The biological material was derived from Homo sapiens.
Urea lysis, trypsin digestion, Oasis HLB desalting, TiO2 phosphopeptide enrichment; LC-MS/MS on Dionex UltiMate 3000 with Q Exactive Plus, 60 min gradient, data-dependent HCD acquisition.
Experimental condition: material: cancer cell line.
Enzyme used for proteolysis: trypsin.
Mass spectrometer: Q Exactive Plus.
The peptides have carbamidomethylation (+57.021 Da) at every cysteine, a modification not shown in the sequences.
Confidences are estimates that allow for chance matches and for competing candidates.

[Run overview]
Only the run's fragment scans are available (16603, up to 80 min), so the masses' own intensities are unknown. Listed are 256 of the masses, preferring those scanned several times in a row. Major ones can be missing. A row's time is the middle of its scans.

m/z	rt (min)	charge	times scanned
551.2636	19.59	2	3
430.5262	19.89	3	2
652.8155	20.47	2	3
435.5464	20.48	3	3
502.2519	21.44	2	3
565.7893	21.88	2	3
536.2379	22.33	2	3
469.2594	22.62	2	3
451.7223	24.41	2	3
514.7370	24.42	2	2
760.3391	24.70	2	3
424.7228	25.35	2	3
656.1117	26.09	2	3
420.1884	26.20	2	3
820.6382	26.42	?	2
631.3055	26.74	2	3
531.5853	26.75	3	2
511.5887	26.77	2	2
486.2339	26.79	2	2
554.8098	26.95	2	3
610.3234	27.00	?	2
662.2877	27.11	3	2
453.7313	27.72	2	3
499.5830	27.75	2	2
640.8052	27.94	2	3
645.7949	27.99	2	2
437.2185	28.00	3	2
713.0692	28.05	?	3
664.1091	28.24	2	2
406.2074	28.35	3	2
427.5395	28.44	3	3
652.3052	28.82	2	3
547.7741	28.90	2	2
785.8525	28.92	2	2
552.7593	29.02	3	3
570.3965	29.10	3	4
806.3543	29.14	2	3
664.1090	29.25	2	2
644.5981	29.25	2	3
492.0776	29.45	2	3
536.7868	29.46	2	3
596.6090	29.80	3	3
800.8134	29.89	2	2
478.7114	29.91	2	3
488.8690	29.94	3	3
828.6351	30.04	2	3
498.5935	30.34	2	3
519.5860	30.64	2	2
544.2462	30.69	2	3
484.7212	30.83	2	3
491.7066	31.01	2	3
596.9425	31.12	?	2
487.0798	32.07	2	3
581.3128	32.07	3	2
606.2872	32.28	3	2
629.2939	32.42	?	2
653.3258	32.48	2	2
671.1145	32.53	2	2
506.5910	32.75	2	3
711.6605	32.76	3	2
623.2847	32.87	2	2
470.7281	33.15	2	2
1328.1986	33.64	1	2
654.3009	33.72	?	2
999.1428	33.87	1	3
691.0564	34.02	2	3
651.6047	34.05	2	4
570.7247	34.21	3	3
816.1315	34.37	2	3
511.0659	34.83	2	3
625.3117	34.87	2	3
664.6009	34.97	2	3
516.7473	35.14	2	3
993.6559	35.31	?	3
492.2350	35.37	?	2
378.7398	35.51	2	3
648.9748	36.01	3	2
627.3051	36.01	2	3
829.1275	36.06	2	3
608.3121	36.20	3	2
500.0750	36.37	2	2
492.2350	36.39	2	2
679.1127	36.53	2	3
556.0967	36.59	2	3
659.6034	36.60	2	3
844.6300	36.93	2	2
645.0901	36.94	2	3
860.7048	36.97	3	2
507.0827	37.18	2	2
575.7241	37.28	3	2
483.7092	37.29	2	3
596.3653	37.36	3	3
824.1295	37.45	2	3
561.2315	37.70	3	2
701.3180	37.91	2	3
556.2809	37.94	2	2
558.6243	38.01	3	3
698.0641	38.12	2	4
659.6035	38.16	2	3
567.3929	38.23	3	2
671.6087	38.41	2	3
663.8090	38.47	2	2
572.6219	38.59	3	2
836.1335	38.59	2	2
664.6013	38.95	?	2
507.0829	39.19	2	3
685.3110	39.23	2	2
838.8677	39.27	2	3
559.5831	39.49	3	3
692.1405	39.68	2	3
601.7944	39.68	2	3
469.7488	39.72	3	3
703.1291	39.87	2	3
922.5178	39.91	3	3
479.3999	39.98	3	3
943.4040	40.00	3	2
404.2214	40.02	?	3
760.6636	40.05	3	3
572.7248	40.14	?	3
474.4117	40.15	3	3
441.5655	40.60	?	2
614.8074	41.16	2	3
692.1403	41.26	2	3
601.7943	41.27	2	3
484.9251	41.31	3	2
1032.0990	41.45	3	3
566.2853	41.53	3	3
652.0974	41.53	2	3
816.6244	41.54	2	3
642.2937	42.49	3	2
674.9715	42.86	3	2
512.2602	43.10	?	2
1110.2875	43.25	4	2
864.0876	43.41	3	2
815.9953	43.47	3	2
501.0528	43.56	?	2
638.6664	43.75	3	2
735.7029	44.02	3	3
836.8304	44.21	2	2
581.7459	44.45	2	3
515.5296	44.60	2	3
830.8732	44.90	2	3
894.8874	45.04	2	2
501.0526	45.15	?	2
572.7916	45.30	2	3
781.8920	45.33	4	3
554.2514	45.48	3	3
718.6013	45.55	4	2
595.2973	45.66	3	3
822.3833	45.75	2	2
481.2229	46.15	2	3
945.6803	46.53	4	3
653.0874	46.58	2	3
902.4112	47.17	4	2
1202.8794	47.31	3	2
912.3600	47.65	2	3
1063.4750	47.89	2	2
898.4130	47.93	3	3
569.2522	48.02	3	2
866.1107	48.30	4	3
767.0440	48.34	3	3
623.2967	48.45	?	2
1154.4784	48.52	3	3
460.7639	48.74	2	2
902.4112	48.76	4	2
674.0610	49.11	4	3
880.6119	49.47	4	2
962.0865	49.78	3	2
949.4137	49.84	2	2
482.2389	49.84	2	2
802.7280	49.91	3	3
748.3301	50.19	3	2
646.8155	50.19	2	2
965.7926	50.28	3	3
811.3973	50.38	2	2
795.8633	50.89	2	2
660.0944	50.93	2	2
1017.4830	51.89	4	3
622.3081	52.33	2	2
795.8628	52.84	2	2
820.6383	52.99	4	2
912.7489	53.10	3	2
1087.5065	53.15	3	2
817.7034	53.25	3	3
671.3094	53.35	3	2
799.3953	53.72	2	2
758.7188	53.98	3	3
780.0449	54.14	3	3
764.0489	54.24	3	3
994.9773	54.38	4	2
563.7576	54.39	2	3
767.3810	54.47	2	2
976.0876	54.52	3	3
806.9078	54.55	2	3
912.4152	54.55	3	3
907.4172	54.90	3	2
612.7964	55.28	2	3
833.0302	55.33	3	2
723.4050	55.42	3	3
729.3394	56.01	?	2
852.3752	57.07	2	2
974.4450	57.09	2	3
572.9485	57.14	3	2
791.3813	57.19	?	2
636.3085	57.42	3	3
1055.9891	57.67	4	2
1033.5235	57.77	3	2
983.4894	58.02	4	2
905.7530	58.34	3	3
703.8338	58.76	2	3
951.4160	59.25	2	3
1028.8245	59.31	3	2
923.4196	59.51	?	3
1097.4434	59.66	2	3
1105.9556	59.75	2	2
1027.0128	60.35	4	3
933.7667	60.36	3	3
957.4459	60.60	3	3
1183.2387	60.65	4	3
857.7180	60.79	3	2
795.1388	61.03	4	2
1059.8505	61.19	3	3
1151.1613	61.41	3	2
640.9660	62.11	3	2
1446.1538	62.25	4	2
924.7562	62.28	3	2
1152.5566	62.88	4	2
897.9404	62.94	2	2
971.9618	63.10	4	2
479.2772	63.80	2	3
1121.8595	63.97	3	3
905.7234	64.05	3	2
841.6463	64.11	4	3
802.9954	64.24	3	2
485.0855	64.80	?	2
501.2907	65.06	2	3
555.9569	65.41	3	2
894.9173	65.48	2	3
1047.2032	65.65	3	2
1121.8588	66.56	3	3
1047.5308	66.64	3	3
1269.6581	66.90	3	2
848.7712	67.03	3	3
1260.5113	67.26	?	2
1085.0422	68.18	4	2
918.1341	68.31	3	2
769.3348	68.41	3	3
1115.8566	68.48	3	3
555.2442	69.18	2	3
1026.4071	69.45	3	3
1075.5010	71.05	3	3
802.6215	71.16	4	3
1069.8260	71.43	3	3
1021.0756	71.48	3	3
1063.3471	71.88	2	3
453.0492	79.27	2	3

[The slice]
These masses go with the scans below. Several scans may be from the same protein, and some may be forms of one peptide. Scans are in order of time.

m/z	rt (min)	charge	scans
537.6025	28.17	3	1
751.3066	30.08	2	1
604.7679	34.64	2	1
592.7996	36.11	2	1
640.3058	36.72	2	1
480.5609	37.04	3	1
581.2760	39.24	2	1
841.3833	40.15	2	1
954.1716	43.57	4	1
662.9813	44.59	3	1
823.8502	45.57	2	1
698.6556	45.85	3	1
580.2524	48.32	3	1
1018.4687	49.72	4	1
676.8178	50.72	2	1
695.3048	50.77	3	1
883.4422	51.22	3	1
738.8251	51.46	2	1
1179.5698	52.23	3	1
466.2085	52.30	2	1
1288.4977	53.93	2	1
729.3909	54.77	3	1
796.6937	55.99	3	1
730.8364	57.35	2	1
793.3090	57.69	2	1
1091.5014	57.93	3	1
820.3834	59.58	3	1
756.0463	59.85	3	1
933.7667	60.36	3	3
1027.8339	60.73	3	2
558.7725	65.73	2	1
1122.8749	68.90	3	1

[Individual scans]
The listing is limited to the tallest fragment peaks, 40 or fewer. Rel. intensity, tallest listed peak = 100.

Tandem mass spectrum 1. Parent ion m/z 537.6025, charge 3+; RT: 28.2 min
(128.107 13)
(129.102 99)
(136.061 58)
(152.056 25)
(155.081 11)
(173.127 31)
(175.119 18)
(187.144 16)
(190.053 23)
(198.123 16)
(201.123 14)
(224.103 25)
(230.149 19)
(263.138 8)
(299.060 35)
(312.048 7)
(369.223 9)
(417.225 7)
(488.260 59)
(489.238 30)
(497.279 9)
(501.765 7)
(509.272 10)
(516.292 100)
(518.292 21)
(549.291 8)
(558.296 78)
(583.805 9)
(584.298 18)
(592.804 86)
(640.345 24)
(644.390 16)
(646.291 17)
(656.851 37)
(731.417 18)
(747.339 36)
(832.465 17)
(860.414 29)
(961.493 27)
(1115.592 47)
What each peak is:
155.08 → internal PG
173.13 → a2
201.12 → b2
230.15 → internal TK
263.14 → y2
516.29 → y4
549.29 → y10-H2O 2+
558.30 → y10 2+
592.80 → y11-H3PO4 2+
644.39 → y5
656.85 → y12-H3PO4 2+
731.42 → y6
832.47 → y7
961.49 → y8
1115.59 → y10
Peptide: VTKS[Phospho]PGETSKPRPF (high)

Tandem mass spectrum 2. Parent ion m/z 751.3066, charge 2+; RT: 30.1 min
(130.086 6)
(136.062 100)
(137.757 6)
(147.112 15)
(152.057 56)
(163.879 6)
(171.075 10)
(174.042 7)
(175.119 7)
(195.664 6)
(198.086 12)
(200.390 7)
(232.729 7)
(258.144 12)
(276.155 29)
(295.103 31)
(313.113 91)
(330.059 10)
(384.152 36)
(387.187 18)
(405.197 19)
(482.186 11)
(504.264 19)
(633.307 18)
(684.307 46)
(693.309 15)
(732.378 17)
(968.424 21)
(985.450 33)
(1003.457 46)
What each peak is:
130.09 → y1-NH3
147.11 → y1
198.09 → b2-H2O
258.14 → y2-H2O
276.16 → y2
313.11 → b3-NH3
384.15 → b4-NH3
387.19 → y3-H2O
405.20 → y3
504.26 → y4
633.31 → y5
732.38 → y6
1003.46 → y9-H3PO4
Peptide: QSNASS[Phospho]DVEVEEK (medium) / QSNAS[Phospho]SDVEVEEK (very low)
The doubt is over which residue is modified.

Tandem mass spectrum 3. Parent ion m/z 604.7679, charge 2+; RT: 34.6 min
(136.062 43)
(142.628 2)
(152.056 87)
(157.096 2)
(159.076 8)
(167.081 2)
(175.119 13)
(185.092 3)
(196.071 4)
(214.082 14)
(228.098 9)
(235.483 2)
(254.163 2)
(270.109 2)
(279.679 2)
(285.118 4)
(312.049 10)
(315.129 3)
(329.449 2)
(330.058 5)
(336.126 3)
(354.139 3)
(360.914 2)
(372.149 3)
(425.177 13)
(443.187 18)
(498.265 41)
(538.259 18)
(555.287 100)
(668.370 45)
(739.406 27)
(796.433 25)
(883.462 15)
What each peak is:
159.08 → b2
175.12 → y1
228.10 → b3-H3PO4
315.13 → b4-H3PO4
372.15 → b5-H3PO4
443.19 → b6-H3PO4
498.27 → y4
538.26 → y5-NH3
555.29 → y5
668.37 → y6
739.41 → y7
796.43 → y8
883.46 → y9
Peptide: TGS[Phospho]SGALGPPER (fairly high)

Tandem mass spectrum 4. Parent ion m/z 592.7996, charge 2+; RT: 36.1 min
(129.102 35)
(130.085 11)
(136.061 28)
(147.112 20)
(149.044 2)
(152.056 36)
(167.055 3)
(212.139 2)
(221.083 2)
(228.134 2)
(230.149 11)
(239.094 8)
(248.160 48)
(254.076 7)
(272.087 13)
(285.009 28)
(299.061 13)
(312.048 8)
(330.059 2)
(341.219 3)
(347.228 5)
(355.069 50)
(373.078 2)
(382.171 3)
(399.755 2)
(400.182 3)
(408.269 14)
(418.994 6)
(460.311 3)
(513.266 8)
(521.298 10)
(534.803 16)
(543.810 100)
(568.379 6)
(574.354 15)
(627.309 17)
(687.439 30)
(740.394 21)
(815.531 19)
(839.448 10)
What each peak is:
129.10 → y1-H2O
130.09 → y1-NH3
147.11 → y1
228.13 → internal LN
230.15 → y2-H2O
248.16 → y2
272.09 → b3-H3PO4
341.22 → internal LNL
347.23 → y3
399.76 → y7-NH3 2+
400.18 → b4-H3PO4
408.27 → y7 2+
460.31 → y4
513.27 → b5-H3PO4
543.81 → prec-H3PO4 2+
574.35 → y5
627.31 → b6-H3PO4
687.44 → y6
740.39 → b7-H3PO4
815.53 → y7
Peptide: S[Phospho]SDKLNLVTK (low) / SS[Phospho]DKLNLVTK (low)
The doubt is over which residue is modified.

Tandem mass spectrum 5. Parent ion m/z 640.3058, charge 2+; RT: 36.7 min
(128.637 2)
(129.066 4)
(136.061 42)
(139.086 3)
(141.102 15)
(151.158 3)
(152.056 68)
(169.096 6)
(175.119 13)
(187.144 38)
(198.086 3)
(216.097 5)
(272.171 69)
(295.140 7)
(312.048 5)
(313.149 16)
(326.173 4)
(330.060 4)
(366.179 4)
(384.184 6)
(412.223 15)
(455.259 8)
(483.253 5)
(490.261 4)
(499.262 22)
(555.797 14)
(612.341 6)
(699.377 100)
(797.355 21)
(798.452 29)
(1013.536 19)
What each peak is:
141.10 → a2
169.10 → b2
175.12 → y1
198.09 → internal SQ-H2O
216.10 → internal SQ
272.17 → y2
295.14 → internal PSQ-H2O
313.15 → internal PSQ
366.18 → b4-H2O
384.18 → b4
412.22 → y4-H3PO4
455.26 → a5
483.25 → b5
499.26 → y5-H3PO4
555.80 → y11-H3PO4 2+
612.34 → y6-H3PO4
699.38 → y7-H3PO4
797.36 → y7
798.45 → y8-H3PO4
1013.54 → y10-H3PO4
Peptide: APSQVSISAS[Phospho]PR (fairly high) / APSQVSIS[Phospho]ASPR (very low)
The doubt is over which residue is modified.

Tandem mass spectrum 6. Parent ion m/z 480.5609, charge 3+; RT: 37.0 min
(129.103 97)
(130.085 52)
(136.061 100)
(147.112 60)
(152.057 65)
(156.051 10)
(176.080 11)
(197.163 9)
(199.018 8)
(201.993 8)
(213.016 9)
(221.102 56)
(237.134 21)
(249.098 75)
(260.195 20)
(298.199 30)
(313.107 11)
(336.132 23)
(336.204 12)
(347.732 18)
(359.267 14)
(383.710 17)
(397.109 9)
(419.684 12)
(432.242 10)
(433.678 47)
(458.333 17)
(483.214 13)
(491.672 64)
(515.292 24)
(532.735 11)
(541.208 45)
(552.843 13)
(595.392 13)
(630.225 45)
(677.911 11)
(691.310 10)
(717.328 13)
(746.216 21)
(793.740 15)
What each peak is:
129.10 → y1-H2O
130.09 → y1-NH3
147.11 → y1
221.10 → a2
237.13 → internal VH
249.10 → b2
260.20 → y2
298.20 → y5 2+
336.13 → b3
336.20 → internal VHV
347.73 → y6 2+
359.27 → y3
458.33 → y4
491.67 → b8 2+
541.21 → b9 2+
595.39 → y5
746.22 → b6
Peptide: [Gln->pyro-Glu]-QHSS[Phospho]QDVHVVLK (fairly high) / [Gln->pyro-Glu]-QHS[Phospho]SQDVHVVLK (very low)
The doubt is over which residue is modified.

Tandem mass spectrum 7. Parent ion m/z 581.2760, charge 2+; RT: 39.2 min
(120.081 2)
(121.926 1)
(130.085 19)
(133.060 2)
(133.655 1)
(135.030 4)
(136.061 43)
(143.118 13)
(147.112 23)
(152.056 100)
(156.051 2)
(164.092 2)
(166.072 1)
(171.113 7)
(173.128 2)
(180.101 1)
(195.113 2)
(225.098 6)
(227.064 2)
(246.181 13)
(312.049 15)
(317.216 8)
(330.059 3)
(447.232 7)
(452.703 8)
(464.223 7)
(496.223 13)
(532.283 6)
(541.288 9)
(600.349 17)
What each peak is:
130.09 → y1-NH3
143.12 → a2
147.11 → y1
171.11 → b2
225.10 → internal SH
246.18 → y2
317.22 → y3
447.23 → y8-H3PO4 2+
452.70 → y7 2+
464.22 → b5-H3PO4
496.22 → y8 2+
532.28 → prec-H3PO4 2+
600.35 → y5
Peptide: GLSHS[Phospho]PWAVK (fairly high) / GLS[Phospho]HSPWAVK (very low)
The doubt is over which residue is modified.

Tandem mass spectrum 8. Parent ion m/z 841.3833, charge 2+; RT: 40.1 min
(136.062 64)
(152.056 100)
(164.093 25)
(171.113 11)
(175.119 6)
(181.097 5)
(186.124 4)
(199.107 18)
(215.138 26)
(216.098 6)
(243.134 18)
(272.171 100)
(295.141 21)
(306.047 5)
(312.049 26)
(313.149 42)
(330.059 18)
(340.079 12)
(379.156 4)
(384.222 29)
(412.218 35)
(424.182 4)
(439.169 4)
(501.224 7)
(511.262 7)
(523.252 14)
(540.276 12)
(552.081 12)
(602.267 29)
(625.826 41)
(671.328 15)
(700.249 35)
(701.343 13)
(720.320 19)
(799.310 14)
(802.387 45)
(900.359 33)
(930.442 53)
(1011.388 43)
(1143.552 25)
What each peak is:
171.11 → internal PT-CO
175.12 → y1
181.10 → internal PT-H2O
199.11 → internal PT
215.14 → a2
216.10 → internal TN
243.13 → b2
272.17 → y2
295.14 → internal PTN-H2O
313.15 → internal PTN
412.22 → internal PTNV
439.17 → y3
501.22 → y4-H3PO4
540.28 → internal PTNVQ
602.27 → y5-H3PO4
671.33 → y12-H3PO4 2+
700.25 → y5
701.34 → y6-H3PO4
720.32 → y12 2+
799.31 → y6
802.39 → y7-H3PO4
900.36 → y7
930.44 → y8-H3PO4
1011.39 → y8-NH3
1143.55 → y10-H3PO4
Peptide: LEPTNVQTVTCS[Phospho]PR (high)

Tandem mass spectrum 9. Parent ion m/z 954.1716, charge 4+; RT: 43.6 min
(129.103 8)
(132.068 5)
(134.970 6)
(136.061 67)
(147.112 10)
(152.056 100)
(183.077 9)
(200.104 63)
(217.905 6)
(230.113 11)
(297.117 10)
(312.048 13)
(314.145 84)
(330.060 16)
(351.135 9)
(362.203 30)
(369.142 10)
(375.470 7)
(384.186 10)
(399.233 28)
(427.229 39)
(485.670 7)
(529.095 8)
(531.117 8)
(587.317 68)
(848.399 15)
What each peak is:
129.10 → y1-H2O
147.11 → y1
183.08 → b2-NH3
200.10 → b2
230.11 → internal TQ
297.12 → b3-NH3
314.15 → b3
362.20 → y3
399.23 → a4
427.23 → b4
587.32 → y5
Peptide: AQNLPDSS[Phospho]PTQNYISMHSSQNVQTQESSSPQSQK (very low) / AQNLPDSSPTQNYIS[Phospho]MHSSQNVQTQESSSPQSQK (very low) / AQNLPDS[Phospho]SPTQNYISMHSSQNVQTQESSSPQSQK (very low)
The doubt is over which residue is modified.

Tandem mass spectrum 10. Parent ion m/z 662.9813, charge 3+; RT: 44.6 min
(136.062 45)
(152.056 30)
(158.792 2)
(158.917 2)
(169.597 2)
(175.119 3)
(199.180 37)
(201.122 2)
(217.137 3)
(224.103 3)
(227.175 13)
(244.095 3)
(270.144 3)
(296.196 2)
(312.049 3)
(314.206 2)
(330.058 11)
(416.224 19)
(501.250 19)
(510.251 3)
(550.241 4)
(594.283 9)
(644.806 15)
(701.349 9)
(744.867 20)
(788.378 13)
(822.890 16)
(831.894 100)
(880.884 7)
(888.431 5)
What each peak is:
175.12 → y1
199.18 → a2
201.12 → internal LS
227.18 → b2
296.20 → b3-H2O
314.21 → b3
416.22 → y4
501.25 → y9-H3PO4 2+
550.24 → y9 2+
594.28 → y11-H3PO4 2+
644.81 → y12-H3PO4 2+
701.35 → y13-H3PO4 2+
744.87 → y14-H3PO4 2+
788.38 → y15-H3PO4 2+
831.89 → y16-H3PO4 2+
880.88 → y16 2+
888.43 → y17-H3PO4 2+
Peptide: LLSSSLTADCSLRS[Phospho]PSGR (medium) / LLSSSLTADCS[Phospho]LRSPSGR (very low)
The doubt is over which residue is modified.

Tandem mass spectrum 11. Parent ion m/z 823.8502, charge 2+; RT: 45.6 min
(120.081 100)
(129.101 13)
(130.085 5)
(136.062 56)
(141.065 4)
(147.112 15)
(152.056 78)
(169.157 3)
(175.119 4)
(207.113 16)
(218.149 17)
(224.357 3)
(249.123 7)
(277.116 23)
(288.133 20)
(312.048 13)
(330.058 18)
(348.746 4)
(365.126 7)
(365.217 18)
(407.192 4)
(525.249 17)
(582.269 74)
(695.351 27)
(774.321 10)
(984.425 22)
What each peak is:
120.08 → immonium F
129.10 → y1-H2O
130.09 → y1-NH3
141.07 → b2-H2O
147.11 → y1
218.15 → y2
249.12 → internal FE-CO
277.12 → internal FE
288.13 → b3-H2O
365.13 → internal GCF
365.22 → y3
525.25 → y4
582.27 → y5
695.35 → y6
984.43 → y8
Peptide: ASFENNCEIGCFAK (high)

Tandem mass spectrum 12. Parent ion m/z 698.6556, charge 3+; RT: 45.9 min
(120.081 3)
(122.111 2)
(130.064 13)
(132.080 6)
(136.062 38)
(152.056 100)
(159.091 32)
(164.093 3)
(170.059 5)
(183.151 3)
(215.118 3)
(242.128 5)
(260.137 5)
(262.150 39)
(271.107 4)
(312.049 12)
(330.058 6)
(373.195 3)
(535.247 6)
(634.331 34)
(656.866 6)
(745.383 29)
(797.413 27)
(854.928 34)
What each peak is:
159.09 → immonium W
260.14 → a2
262.15 → y2
373.20 → y7 2+
535.25 → y5
634.33 → y12 2+
745.38 → y7
797.41 → y16-H3PO4 2+
854.93 → y17-H3PO4 2+
Peptide: WTDGSLS[Phospho]PPAKEPLASDSR (medium) / WTDGS[Phospho]LSPPAKEPLASDSR (very low)
The doubt is over which residue is modified.

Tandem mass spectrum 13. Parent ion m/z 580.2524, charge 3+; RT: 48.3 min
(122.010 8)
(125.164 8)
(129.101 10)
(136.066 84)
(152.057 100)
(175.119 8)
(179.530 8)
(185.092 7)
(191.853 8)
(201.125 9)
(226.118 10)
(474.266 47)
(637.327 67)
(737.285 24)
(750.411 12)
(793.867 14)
What each peak is:
175.12 → y1
474.27 → y4
637.33 → y5
737.29 → b7-H3PO4
750.41 → y6
Peptide: [Acetyl]-SESGHS[Phospho]QPGLYGIER (low) / [Acetyl]-SES[Phospho]GHSQPGLYGIER (very low) / [Acetyl]-S[Phospho]ESGHSQPGLYGIER (very low)
The doubt is over which residue is modified.

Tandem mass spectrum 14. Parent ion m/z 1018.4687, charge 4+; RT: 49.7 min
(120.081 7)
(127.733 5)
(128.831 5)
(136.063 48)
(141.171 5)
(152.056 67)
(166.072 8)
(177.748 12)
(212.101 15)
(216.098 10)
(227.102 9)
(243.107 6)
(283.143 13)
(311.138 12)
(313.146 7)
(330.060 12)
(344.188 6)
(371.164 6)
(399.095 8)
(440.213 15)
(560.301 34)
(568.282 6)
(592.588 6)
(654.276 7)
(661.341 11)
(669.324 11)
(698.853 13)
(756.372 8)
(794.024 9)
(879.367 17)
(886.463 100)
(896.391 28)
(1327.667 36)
What each peak is:
120.08 → immonium F
212.10 → internal PN
216.10 → internal SQ
227.10 → internal PE
243.11 → internal QN
283.14 → a2
311.14 → b2
371.16 → internal QQN
440.21 → internal PNLD
560.30 → y5
654.28 → b5
661.34 → y6
698.85 → y13-H3PO4 2+
879.37 → b7-NH3
886.46 → y8
896.39 → b7
1327.67 → y12
Peptide: FYSQQNQPNLDTQSGPESLLNSQS[Phospho]PESKPQTPSQTK (low)

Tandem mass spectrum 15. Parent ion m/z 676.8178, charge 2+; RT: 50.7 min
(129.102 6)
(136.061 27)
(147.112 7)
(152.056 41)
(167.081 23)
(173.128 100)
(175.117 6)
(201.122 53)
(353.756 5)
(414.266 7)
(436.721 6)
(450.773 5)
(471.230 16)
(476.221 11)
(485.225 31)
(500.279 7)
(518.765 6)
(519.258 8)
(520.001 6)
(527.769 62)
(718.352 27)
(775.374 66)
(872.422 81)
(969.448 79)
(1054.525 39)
What each peak is:
129.10 → y1-H2O
147.11 → y1
173.13 → a2
201.12 → b2
414.27 → y4
436.72 → y9 2+
471.23 → y10-H3PO4 2+
527.77 → y11-H3PO4 2+
718.35 → y7
775.37 → y8
872.42 → y9
1054.53 → y11-H3PO4
Peptide: SILS[Phospho]PGGSCGPIK (high)

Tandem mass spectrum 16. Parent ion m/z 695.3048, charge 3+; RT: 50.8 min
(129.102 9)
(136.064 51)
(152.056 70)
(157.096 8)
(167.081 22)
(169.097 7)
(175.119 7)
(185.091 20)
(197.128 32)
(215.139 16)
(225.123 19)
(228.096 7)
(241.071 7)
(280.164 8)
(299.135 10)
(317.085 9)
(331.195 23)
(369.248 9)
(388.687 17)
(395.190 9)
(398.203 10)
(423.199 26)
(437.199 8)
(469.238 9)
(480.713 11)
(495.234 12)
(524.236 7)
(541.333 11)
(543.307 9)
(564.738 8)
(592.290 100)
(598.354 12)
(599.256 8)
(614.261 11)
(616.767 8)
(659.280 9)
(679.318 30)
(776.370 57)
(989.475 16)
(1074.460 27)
What each peak is:
157.10 → internal PS-CO
167.08 → internal PS-H2O
175.12 → y1
185.09 → internal PS
215.14 → a2
225.12 → b2-H2O
388.69 → y7 2+
423.20 → y8-H3PO4 2+
437.20 → b4-H2O
480.71 → y9-H3PO4 2+
524.24 → b5-H2O
592.29 → y5
616.77 → y12-H3PO4 2+
679.32 → y6
776.37 → y7
1074.46 → y10-H3PO4
Peptide: ELDPSLVSANDS[Phospho]PSGMQTR (fairly high)

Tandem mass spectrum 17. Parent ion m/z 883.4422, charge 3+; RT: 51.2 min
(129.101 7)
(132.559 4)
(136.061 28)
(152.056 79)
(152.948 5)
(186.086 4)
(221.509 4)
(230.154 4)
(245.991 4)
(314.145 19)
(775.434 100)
What each peak is:
129.10 → y1-H2O
186.09 → b2
314.15 → b3
775.43 → y7
Peptide: ANQIS[Phospho]PSNSSLKNPQAGVPPFSSLK (low) / ANQISPS[Phospho]NSSLKNPQAGVPPFSSLK (very low) / ANQISPSNSS[Phospho]LKNPQAGVPPFSSLK (very low) / ANQISPSNS[Phospho]SLKNPQAGVPPFSSLK (very low)
The doubt is over which residue is modified.

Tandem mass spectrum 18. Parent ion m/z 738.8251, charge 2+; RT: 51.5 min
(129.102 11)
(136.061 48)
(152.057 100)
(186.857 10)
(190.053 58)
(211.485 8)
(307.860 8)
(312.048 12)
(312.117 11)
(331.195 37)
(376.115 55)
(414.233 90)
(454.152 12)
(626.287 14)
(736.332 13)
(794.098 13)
What each peak is:
129.10 → y1-H2O
190.05 → b1
312.12 → b3-CH4SO
331.20 → y3
376.12 → b3
414.23 → y4-H3PO4
Peptide: [Acetyl]-M[Oxidation]EGISNFKT[Phospho]PSK (fairly high)

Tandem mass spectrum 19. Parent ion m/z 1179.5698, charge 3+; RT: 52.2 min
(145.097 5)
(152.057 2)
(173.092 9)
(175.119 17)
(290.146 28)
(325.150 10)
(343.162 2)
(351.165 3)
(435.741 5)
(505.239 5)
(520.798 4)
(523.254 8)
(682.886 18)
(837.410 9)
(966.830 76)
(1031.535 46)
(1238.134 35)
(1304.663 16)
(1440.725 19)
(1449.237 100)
What each peak is:
145.10 → a2
173.09 → b2
175.12 → y1
290.15 → y2
343.16 → b4-H2O
435.74 → y7 2+
520.80 → y9 2+
682.89 → y12 2+
1031.54 → y19 2+
1238.13 → y24 2+
1440.73 → y28-H3PO4 2+
Peptide: TASTPTPPQT[Phospho]GGGLEPQANGETPQVAVIVRPDDR (very low) / TASTPT[Phospho]PPQTGGGLEPQANGETPQVAVIVRPDDR (very low) / TAST[Phospho]PTPPQTGGGLEPQANGETPQVAVIVRPDDR (very low) / TAS[Phospho]TPTPPQTGGGLEPQANGETPQVAVIVRPDDR (very low)
The doubt is over which residue is modified.

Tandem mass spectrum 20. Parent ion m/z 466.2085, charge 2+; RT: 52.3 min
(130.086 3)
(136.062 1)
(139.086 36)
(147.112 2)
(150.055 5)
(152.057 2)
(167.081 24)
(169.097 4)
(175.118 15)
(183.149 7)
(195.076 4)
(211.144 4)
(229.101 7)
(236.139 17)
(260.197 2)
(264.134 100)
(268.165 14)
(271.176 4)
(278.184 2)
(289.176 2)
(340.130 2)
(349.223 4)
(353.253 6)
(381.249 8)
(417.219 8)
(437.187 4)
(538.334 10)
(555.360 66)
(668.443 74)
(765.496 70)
What each peak is: none made
Peptide: unidentified

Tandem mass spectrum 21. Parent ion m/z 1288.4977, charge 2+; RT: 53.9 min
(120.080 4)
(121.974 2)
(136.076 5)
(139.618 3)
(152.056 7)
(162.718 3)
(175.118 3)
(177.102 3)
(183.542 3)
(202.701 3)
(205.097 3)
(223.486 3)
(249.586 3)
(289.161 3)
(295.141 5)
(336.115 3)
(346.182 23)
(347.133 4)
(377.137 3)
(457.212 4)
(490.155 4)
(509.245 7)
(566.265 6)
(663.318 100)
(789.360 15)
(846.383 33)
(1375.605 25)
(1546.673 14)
What each peak is: none made
Peptide: no confident match

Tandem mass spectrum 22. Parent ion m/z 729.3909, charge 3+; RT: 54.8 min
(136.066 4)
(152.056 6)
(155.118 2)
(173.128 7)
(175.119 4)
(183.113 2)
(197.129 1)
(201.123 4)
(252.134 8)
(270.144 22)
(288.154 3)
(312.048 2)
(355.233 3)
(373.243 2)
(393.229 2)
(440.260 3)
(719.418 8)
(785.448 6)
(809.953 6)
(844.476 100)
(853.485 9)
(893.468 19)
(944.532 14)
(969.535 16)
What each peak is:
173.13 → a2
175.12 → y1
183.11 → b2-H2O
197.13 → internal PV
201.12 → b2
270.14 → b3-H2O
288.15 → b3
393.23 → y7 2+
440.26 → internal PVSR
785.45 → y7
844.48 → y16-H3PO4 2+
893.47 → y16 2+
944.53 → y18-H3PO4 2+
969.54 → y9
Peptide: ISSLPVSRPIS[Phospho]PSPSAILER (medium) / ISSLPVS[Phospho]RPISPSPSAILER (very low)
The doubt is over which residue is modified.

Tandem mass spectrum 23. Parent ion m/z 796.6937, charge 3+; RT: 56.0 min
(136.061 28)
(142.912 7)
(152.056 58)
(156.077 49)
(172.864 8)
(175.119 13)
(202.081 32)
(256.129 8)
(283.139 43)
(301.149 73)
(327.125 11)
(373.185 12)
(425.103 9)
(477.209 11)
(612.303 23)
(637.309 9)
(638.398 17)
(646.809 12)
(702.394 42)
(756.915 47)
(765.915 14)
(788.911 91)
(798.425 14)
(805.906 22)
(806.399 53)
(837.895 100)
What each peak is:
175.12 → y1
202.08 → b2
283.14 → b3-H2O
301.15 → b3
477.21 → y8-NH3 2+
612.30 → y10 2+
638.40 → y6-CH4SO
646.81 → y11-H3PO4 2+
702.39 → y6
837.90 → y15-H3PO4 2+
Peptide: NSVLSDPGLDS[Phospho]PRTS[Phospho]PVIM[Oxidation]AR (medium) / NSVLSDPGLDS[Phospho]PRT[Phospho]SPVIM[Oxidation]AR (very low)
The doubt is over which residue is modified.

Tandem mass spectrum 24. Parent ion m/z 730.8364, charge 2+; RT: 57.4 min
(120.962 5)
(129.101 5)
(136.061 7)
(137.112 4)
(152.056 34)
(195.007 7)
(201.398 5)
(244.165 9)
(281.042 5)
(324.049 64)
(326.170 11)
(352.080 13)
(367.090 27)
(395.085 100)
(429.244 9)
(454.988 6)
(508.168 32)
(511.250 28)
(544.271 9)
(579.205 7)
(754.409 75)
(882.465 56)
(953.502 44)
What each peak is: none made
Peptide: none found

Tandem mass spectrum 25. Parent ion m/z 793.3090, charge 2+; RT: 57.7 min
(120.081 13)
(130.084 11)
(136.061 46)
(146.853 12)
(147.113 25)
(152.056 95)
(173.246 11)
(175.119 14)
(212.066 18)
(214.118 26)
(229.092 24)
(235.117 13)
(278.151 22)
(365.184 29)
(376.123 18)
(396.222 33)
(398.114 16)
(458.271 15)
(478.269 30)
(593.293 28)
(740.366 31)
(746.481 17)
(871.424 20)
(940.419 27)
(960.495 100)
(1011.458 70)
What each peak is:
120.08 → immonium F
130.08 → y1-NH3
147.11 → y1
212.07 → b2-NH3
229.09 → b2
278.15 → y2
365.18 → y3
376.12 → b3
478.27 → y4
593.29 → y5
740.37 → y6
940.42 → y8-H3PO4
1011.46 → y9-H3PO4
Peptide: NNM[Oxidation]TAS[Phospho]MFDLSMK (high)

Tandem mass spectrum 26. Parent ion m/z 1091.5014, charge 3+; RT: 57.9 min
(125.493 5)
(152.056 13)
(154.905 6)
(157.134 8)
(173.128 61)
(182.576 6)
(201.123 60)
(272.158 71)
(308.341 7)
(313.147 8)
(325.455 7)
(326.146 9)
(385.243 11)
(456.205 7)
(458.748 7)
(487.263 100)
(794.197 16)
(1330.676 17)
What each peak is:
173.13 → a2
201.12 → b2
272.16 → b3
385.24 → b4
487.26 → y5
1330.68 → y14-H3PO4
Peptide: TVAISDAAQLPHDYCTTPGGTLFSTT[Phospho]PGGTR (very low) / TVAISDAAQLPHDYCTTPGGTLFS[Phospho]TTPGGTR (very low) / TVAISDAAQLPHDYCTTPGGTLFST[Phospho]TPGGTR (very low) / TVAISDAAQLPHDYCTTPGGT[Phospho]LFSTTPGGTR (very low)
The doubt is over which residue is modified.

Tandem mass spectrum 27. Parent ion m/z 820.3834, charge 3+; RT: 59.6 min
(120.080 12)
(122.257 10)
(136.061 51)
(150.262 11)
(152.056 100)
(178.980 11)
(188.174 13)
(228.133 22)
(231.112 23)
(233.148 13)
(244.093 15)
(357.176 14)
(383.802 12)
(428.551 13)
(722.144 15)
What each peak is:
228.13 → b2
233.15 → y2
357.18 → b3
Peptide: LNEAQPSTIATSM[Oxidation]RDS[Phospho]LIDSLT (very low) / LNEAQPSTIATS[Phospho]M[Oxidation]RDSLIDSLT (very low) / LNEAQPS[Phospho]TIATSM[Oxidation]RDSLIDSLT (very low) / LNEAQPSTIAT[Phospho]SM[Oxidation]RDSLIDSLT (very low)
The doubt is over which residue is modified.

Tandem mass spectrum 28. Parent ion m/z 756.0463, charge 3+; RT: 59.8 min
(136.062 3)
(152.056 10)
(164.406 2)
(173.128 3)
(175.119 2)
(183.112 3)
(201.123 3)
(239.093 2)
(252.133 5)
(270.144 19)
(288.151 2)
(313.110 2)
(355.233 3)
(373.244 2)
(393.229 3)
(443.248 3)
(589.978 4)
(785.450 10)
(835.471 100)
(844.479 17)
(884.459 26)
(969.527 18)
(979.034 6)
What each peak is:
173.13 → a2
175.12 → y1
183.11 → b2-H2O
201.12 → b2
270.14 → b3-H2O
288.15 → b3
393.23 → y7 2+
785.45 → y7
884.46 → y16-H3PO4 2+
969.53 → y9
Peptide: ISSLPVS[Phospho]RPIS[Phospho]PSPSAILER (low) / ISS[Phospho]LPVSRPIS[Phospho]PSPSAILER (very low) / ISSLPVSRPIS[Phospho]PS[Phospho]PSAILER (very low)
The doubt is over which residue is modified.

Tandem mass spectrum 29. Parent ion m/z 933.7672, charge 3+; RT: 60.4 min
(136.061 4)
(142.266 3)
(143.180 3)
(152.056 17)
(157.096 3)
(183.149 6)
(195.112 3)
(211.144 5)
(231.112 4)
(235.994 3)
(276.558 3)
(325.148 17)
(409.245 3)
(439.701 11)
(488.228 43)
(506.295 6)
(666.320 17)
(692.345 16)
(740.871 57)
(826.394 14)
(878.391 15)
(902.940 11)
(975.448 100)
What each peak is:
183.15 → internal PI-CO
195.11 → internal PP
211.14 → internal PI
325.15 → y6-NH3 2+
409.25 → internal PPTI
439.70 → y8 2+
488.23 → y9 2+
506.30 → internal PPPTI
666.32 → y6
692.35 → y13 2+
740.87 → y14 2+
826.39 → b8
878.39 → y8
902.94 → y18-H3PO4 2+
975.45 → y9
Peptide: GSNEDPILAPSGT[Phospho]PPPTIPPDETFGGR (low) / GSNEDPILAPS[Phospho]GTPPPTIPPDETFGGR (low)
The doubt is over which residue is modified.

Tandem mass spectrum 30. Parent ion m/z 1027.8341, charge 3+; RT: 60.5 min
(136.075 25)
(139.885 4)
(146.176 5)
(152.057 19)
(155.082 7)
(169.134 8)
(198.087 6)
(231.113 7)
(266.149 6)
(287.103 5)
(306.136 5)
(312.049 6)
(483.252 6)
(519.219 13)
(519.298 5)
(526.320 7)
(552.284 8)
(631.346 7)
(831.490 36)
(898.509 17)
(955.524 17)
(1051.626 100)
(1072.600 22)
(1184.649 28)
What each peak is: none made
Peptide: not identified

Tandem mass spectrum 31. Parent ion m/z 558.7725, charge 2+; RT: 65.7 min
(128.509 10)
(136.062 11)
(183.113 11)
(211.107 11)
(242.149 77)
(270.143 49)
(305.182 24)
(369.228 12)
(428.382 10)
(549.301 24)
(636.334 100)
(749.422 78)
What each peak is:
270.14 → b3-H3PO4
305.18 → y3
549.30 → y5
636.33 → y6
749.42 → y7
Peptide: S[Phospho]SLLSLMTGK (low) / SS[Phospho]LLSLMTGK (low)
The doubt is over which residue is modified.

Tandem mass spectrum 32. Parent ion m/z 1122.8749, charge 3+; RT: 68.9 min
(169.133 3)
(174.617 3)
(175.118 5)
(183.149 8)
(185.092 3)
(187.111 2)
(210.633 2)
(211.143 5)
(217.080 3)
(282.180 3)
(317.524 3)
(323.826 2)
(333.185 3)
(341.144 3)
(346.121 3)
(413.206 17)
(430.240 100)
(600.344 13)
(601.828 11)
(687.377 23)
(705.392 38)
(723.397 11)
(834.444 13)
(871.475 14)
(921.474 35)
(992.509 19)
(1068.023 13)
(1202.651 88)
What each peak is:
175.12 → y1
183.15 → internal LP-CO
185.09 → internal PS
211.14 → internal LP
282.18 → internal APL
333.19 → y3
430.24 → y4
600.34 → y6
601.83 → y12 2+
687.38 → y7
723.40 → b8-H3PO4
834.44 → y8
921.47 → y9
992.51 → y10
1202.65 → y12
Peptide: VSTS[Phospho]PVGLPSIDPSGSSPSSSSAPLASFSGIPGTR (very low) / VSTSPVGLPSIDPSGSS[Phospho]PSSSSAPLASFSGIPGTR (very low) / VST[Phospho]SPVGLPSIDPSGSSPSSSSAPLASFSGIPGTR (very low) / VSTSPVGLPSIDPSGSSPSSS[Phospho]SAPLASFSGIPGTR (very low)
The doubt is over which residue is modified.

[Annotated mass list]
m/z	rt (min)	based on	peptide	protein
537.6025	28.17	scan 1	VTKS[Phospho]PGETSKPRPF	NSFL1C
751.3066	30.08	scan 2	QSNASS[Phospho]DVEVEEK (site uncertain)	PSIP1
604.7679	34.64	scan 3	TGS[Phospho]SGALGPPER	PPP1R12C (or a close relative)
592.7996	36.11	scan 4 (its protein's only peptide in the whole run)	S[Phospho]SDKLNLVTK (site uncertain)	WDR20 (rests on one peptide)
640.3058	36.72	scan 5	APSQVSISAS[Phospho]PR (site uncertain)	NAV2
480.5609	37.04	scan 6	[Gln->pyro-Glu]-QHSS[Phospho]QDVHVVLK (site uncertain)	NSFL1C
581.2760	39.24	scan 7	GLSHS[Phospho]PWAVK (site uncertain)	PBK
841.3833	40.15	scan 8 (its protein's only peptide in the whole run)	LEPTNVQTVTCS[Phospho]PR	CDC6 (rests on one peptide)
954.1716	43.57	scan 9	AQNLPDSS[Phospho]PTQNYISMHSSQNVQTQESSSPQSQK (only a guess)	QSER1, if the peptide is right
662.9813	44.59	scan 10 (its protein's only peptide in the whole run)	LLSSSLTADCSLRS[Phospho]PSGR (site uncertain)	NAA30 (rests on one peptide)
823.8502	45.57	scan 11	ASFENNCEIGCFAK	EIF6
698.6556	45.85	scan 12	WTDGSLS[Phospho]PPAKEPLASDSR (site uncertain)	ARHGEF11
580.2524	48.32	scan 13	[Acetyl]-SESGHS[Phospho]QPGLYGIER (site uncertain)	SMG9
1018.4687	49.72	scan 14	FYSQQNQPNLDTQSGPESLLNSQS[Phospho]PESKPQTPSQTK (uncertain)	ZMYM3, if the peptide is right
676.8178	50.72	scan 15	SILS[Phospho]PGGSCGPIK	GTF2I
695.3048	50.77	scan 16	ELDPSLVSANDS[Phospho]PSGMQTR	RIF1
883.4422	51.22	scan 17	ANQIS[Phospho]PSNSSLKNPQAGVPPFSSLK (only a guess)	BCL9L, if the peptide is right
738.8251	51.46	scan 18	[Acetyl]-M[Oxidation]EGISNFKT[Phospho]PSK	PBK
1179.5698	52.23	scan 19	TASTPTPPQT[Phospho]GGGLEPQANGETPQVAVIVRPDDR (site uncertain)	EIF4G1
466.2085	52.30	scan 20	not assigned	-
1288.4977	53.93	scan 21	not assigned	-
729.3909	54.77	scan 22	ISSLPVSRPIS[Phospho]PSPSAILER (site uncertain)	KIAA1217
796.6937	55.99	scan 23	NSVLSDPGLDS[Phospho]PRTS[Phospho]PVIM[Oxidation]AR (site uncertain)	ARHGEF11
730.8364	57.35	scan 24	not assigned	-
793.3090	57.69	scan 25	NNM[Oxidation]TAS[Phospho]MFDLSMK	RAB11FIP1 (or a close relative)
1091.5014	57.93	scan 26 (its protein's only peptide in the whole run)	TVAISDAAQLPHDYCTTPGGTLFSTT[Phospho]PGGTR (only a guess)	EIF4EBP2, if the peptide is right (rests on one peptide)
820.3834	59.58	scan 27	LNEAQPSTIATSM[Oxidation]RDS[Phospho]LIDSLT (only a guess)	EIF6, if the peptide is right
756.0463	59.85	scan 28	ISSLPVS[Phospho]RPIS[Phospho]PSPSAILER (uncertain)	KIAA1217, if the peptide is right
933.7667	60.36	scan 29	GSNEDPILAPSGT[Phospho]PPPTIPPDETFGGR (site uncertain)	PELP1
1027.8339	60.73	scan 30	not assigned	-
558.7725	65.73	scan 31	S[Phospho]SLLSLMTGK (site uncertain)	RAB11FIP1
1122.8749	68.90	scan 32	VSTS[Phospho]PVGLPSIDPSGSSPSSSSAPLASFSGIPGTR (only a guess)	ANKHD1 (or a close relative), if the peptide is right

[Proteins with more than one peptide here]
- Scans 1 and 6: 2 peptides of NSFL1 cofactor p47 (NSFL1C, Q9UNZ2). These scans cover residues 137-150 and 174-185 of its 370 residues.
- Scans 7 and 18: 2 peptides of Lymphokine-activated killer T-cell-originated protein kinase (PBK, Q96KB5). These scans cover residues 1-12 and 55-64 of its 322 residues.
- Scans 12 and 23: 2 peptides of Rho guanine nucleotide exchange factor 11 (ARHGEF11, O15085). These scans cover residues 241-261 and 1474-1492 of its 1522 residues.
- Scans 25 and 31: 2 peptides of Rab11 family-interacting protein 1 (RAB11FIP1, Q6WKZ4). These scans cover residues 151-163 and 434-443 of its 1283 residues. 1 of the peptides could also come from a close relative.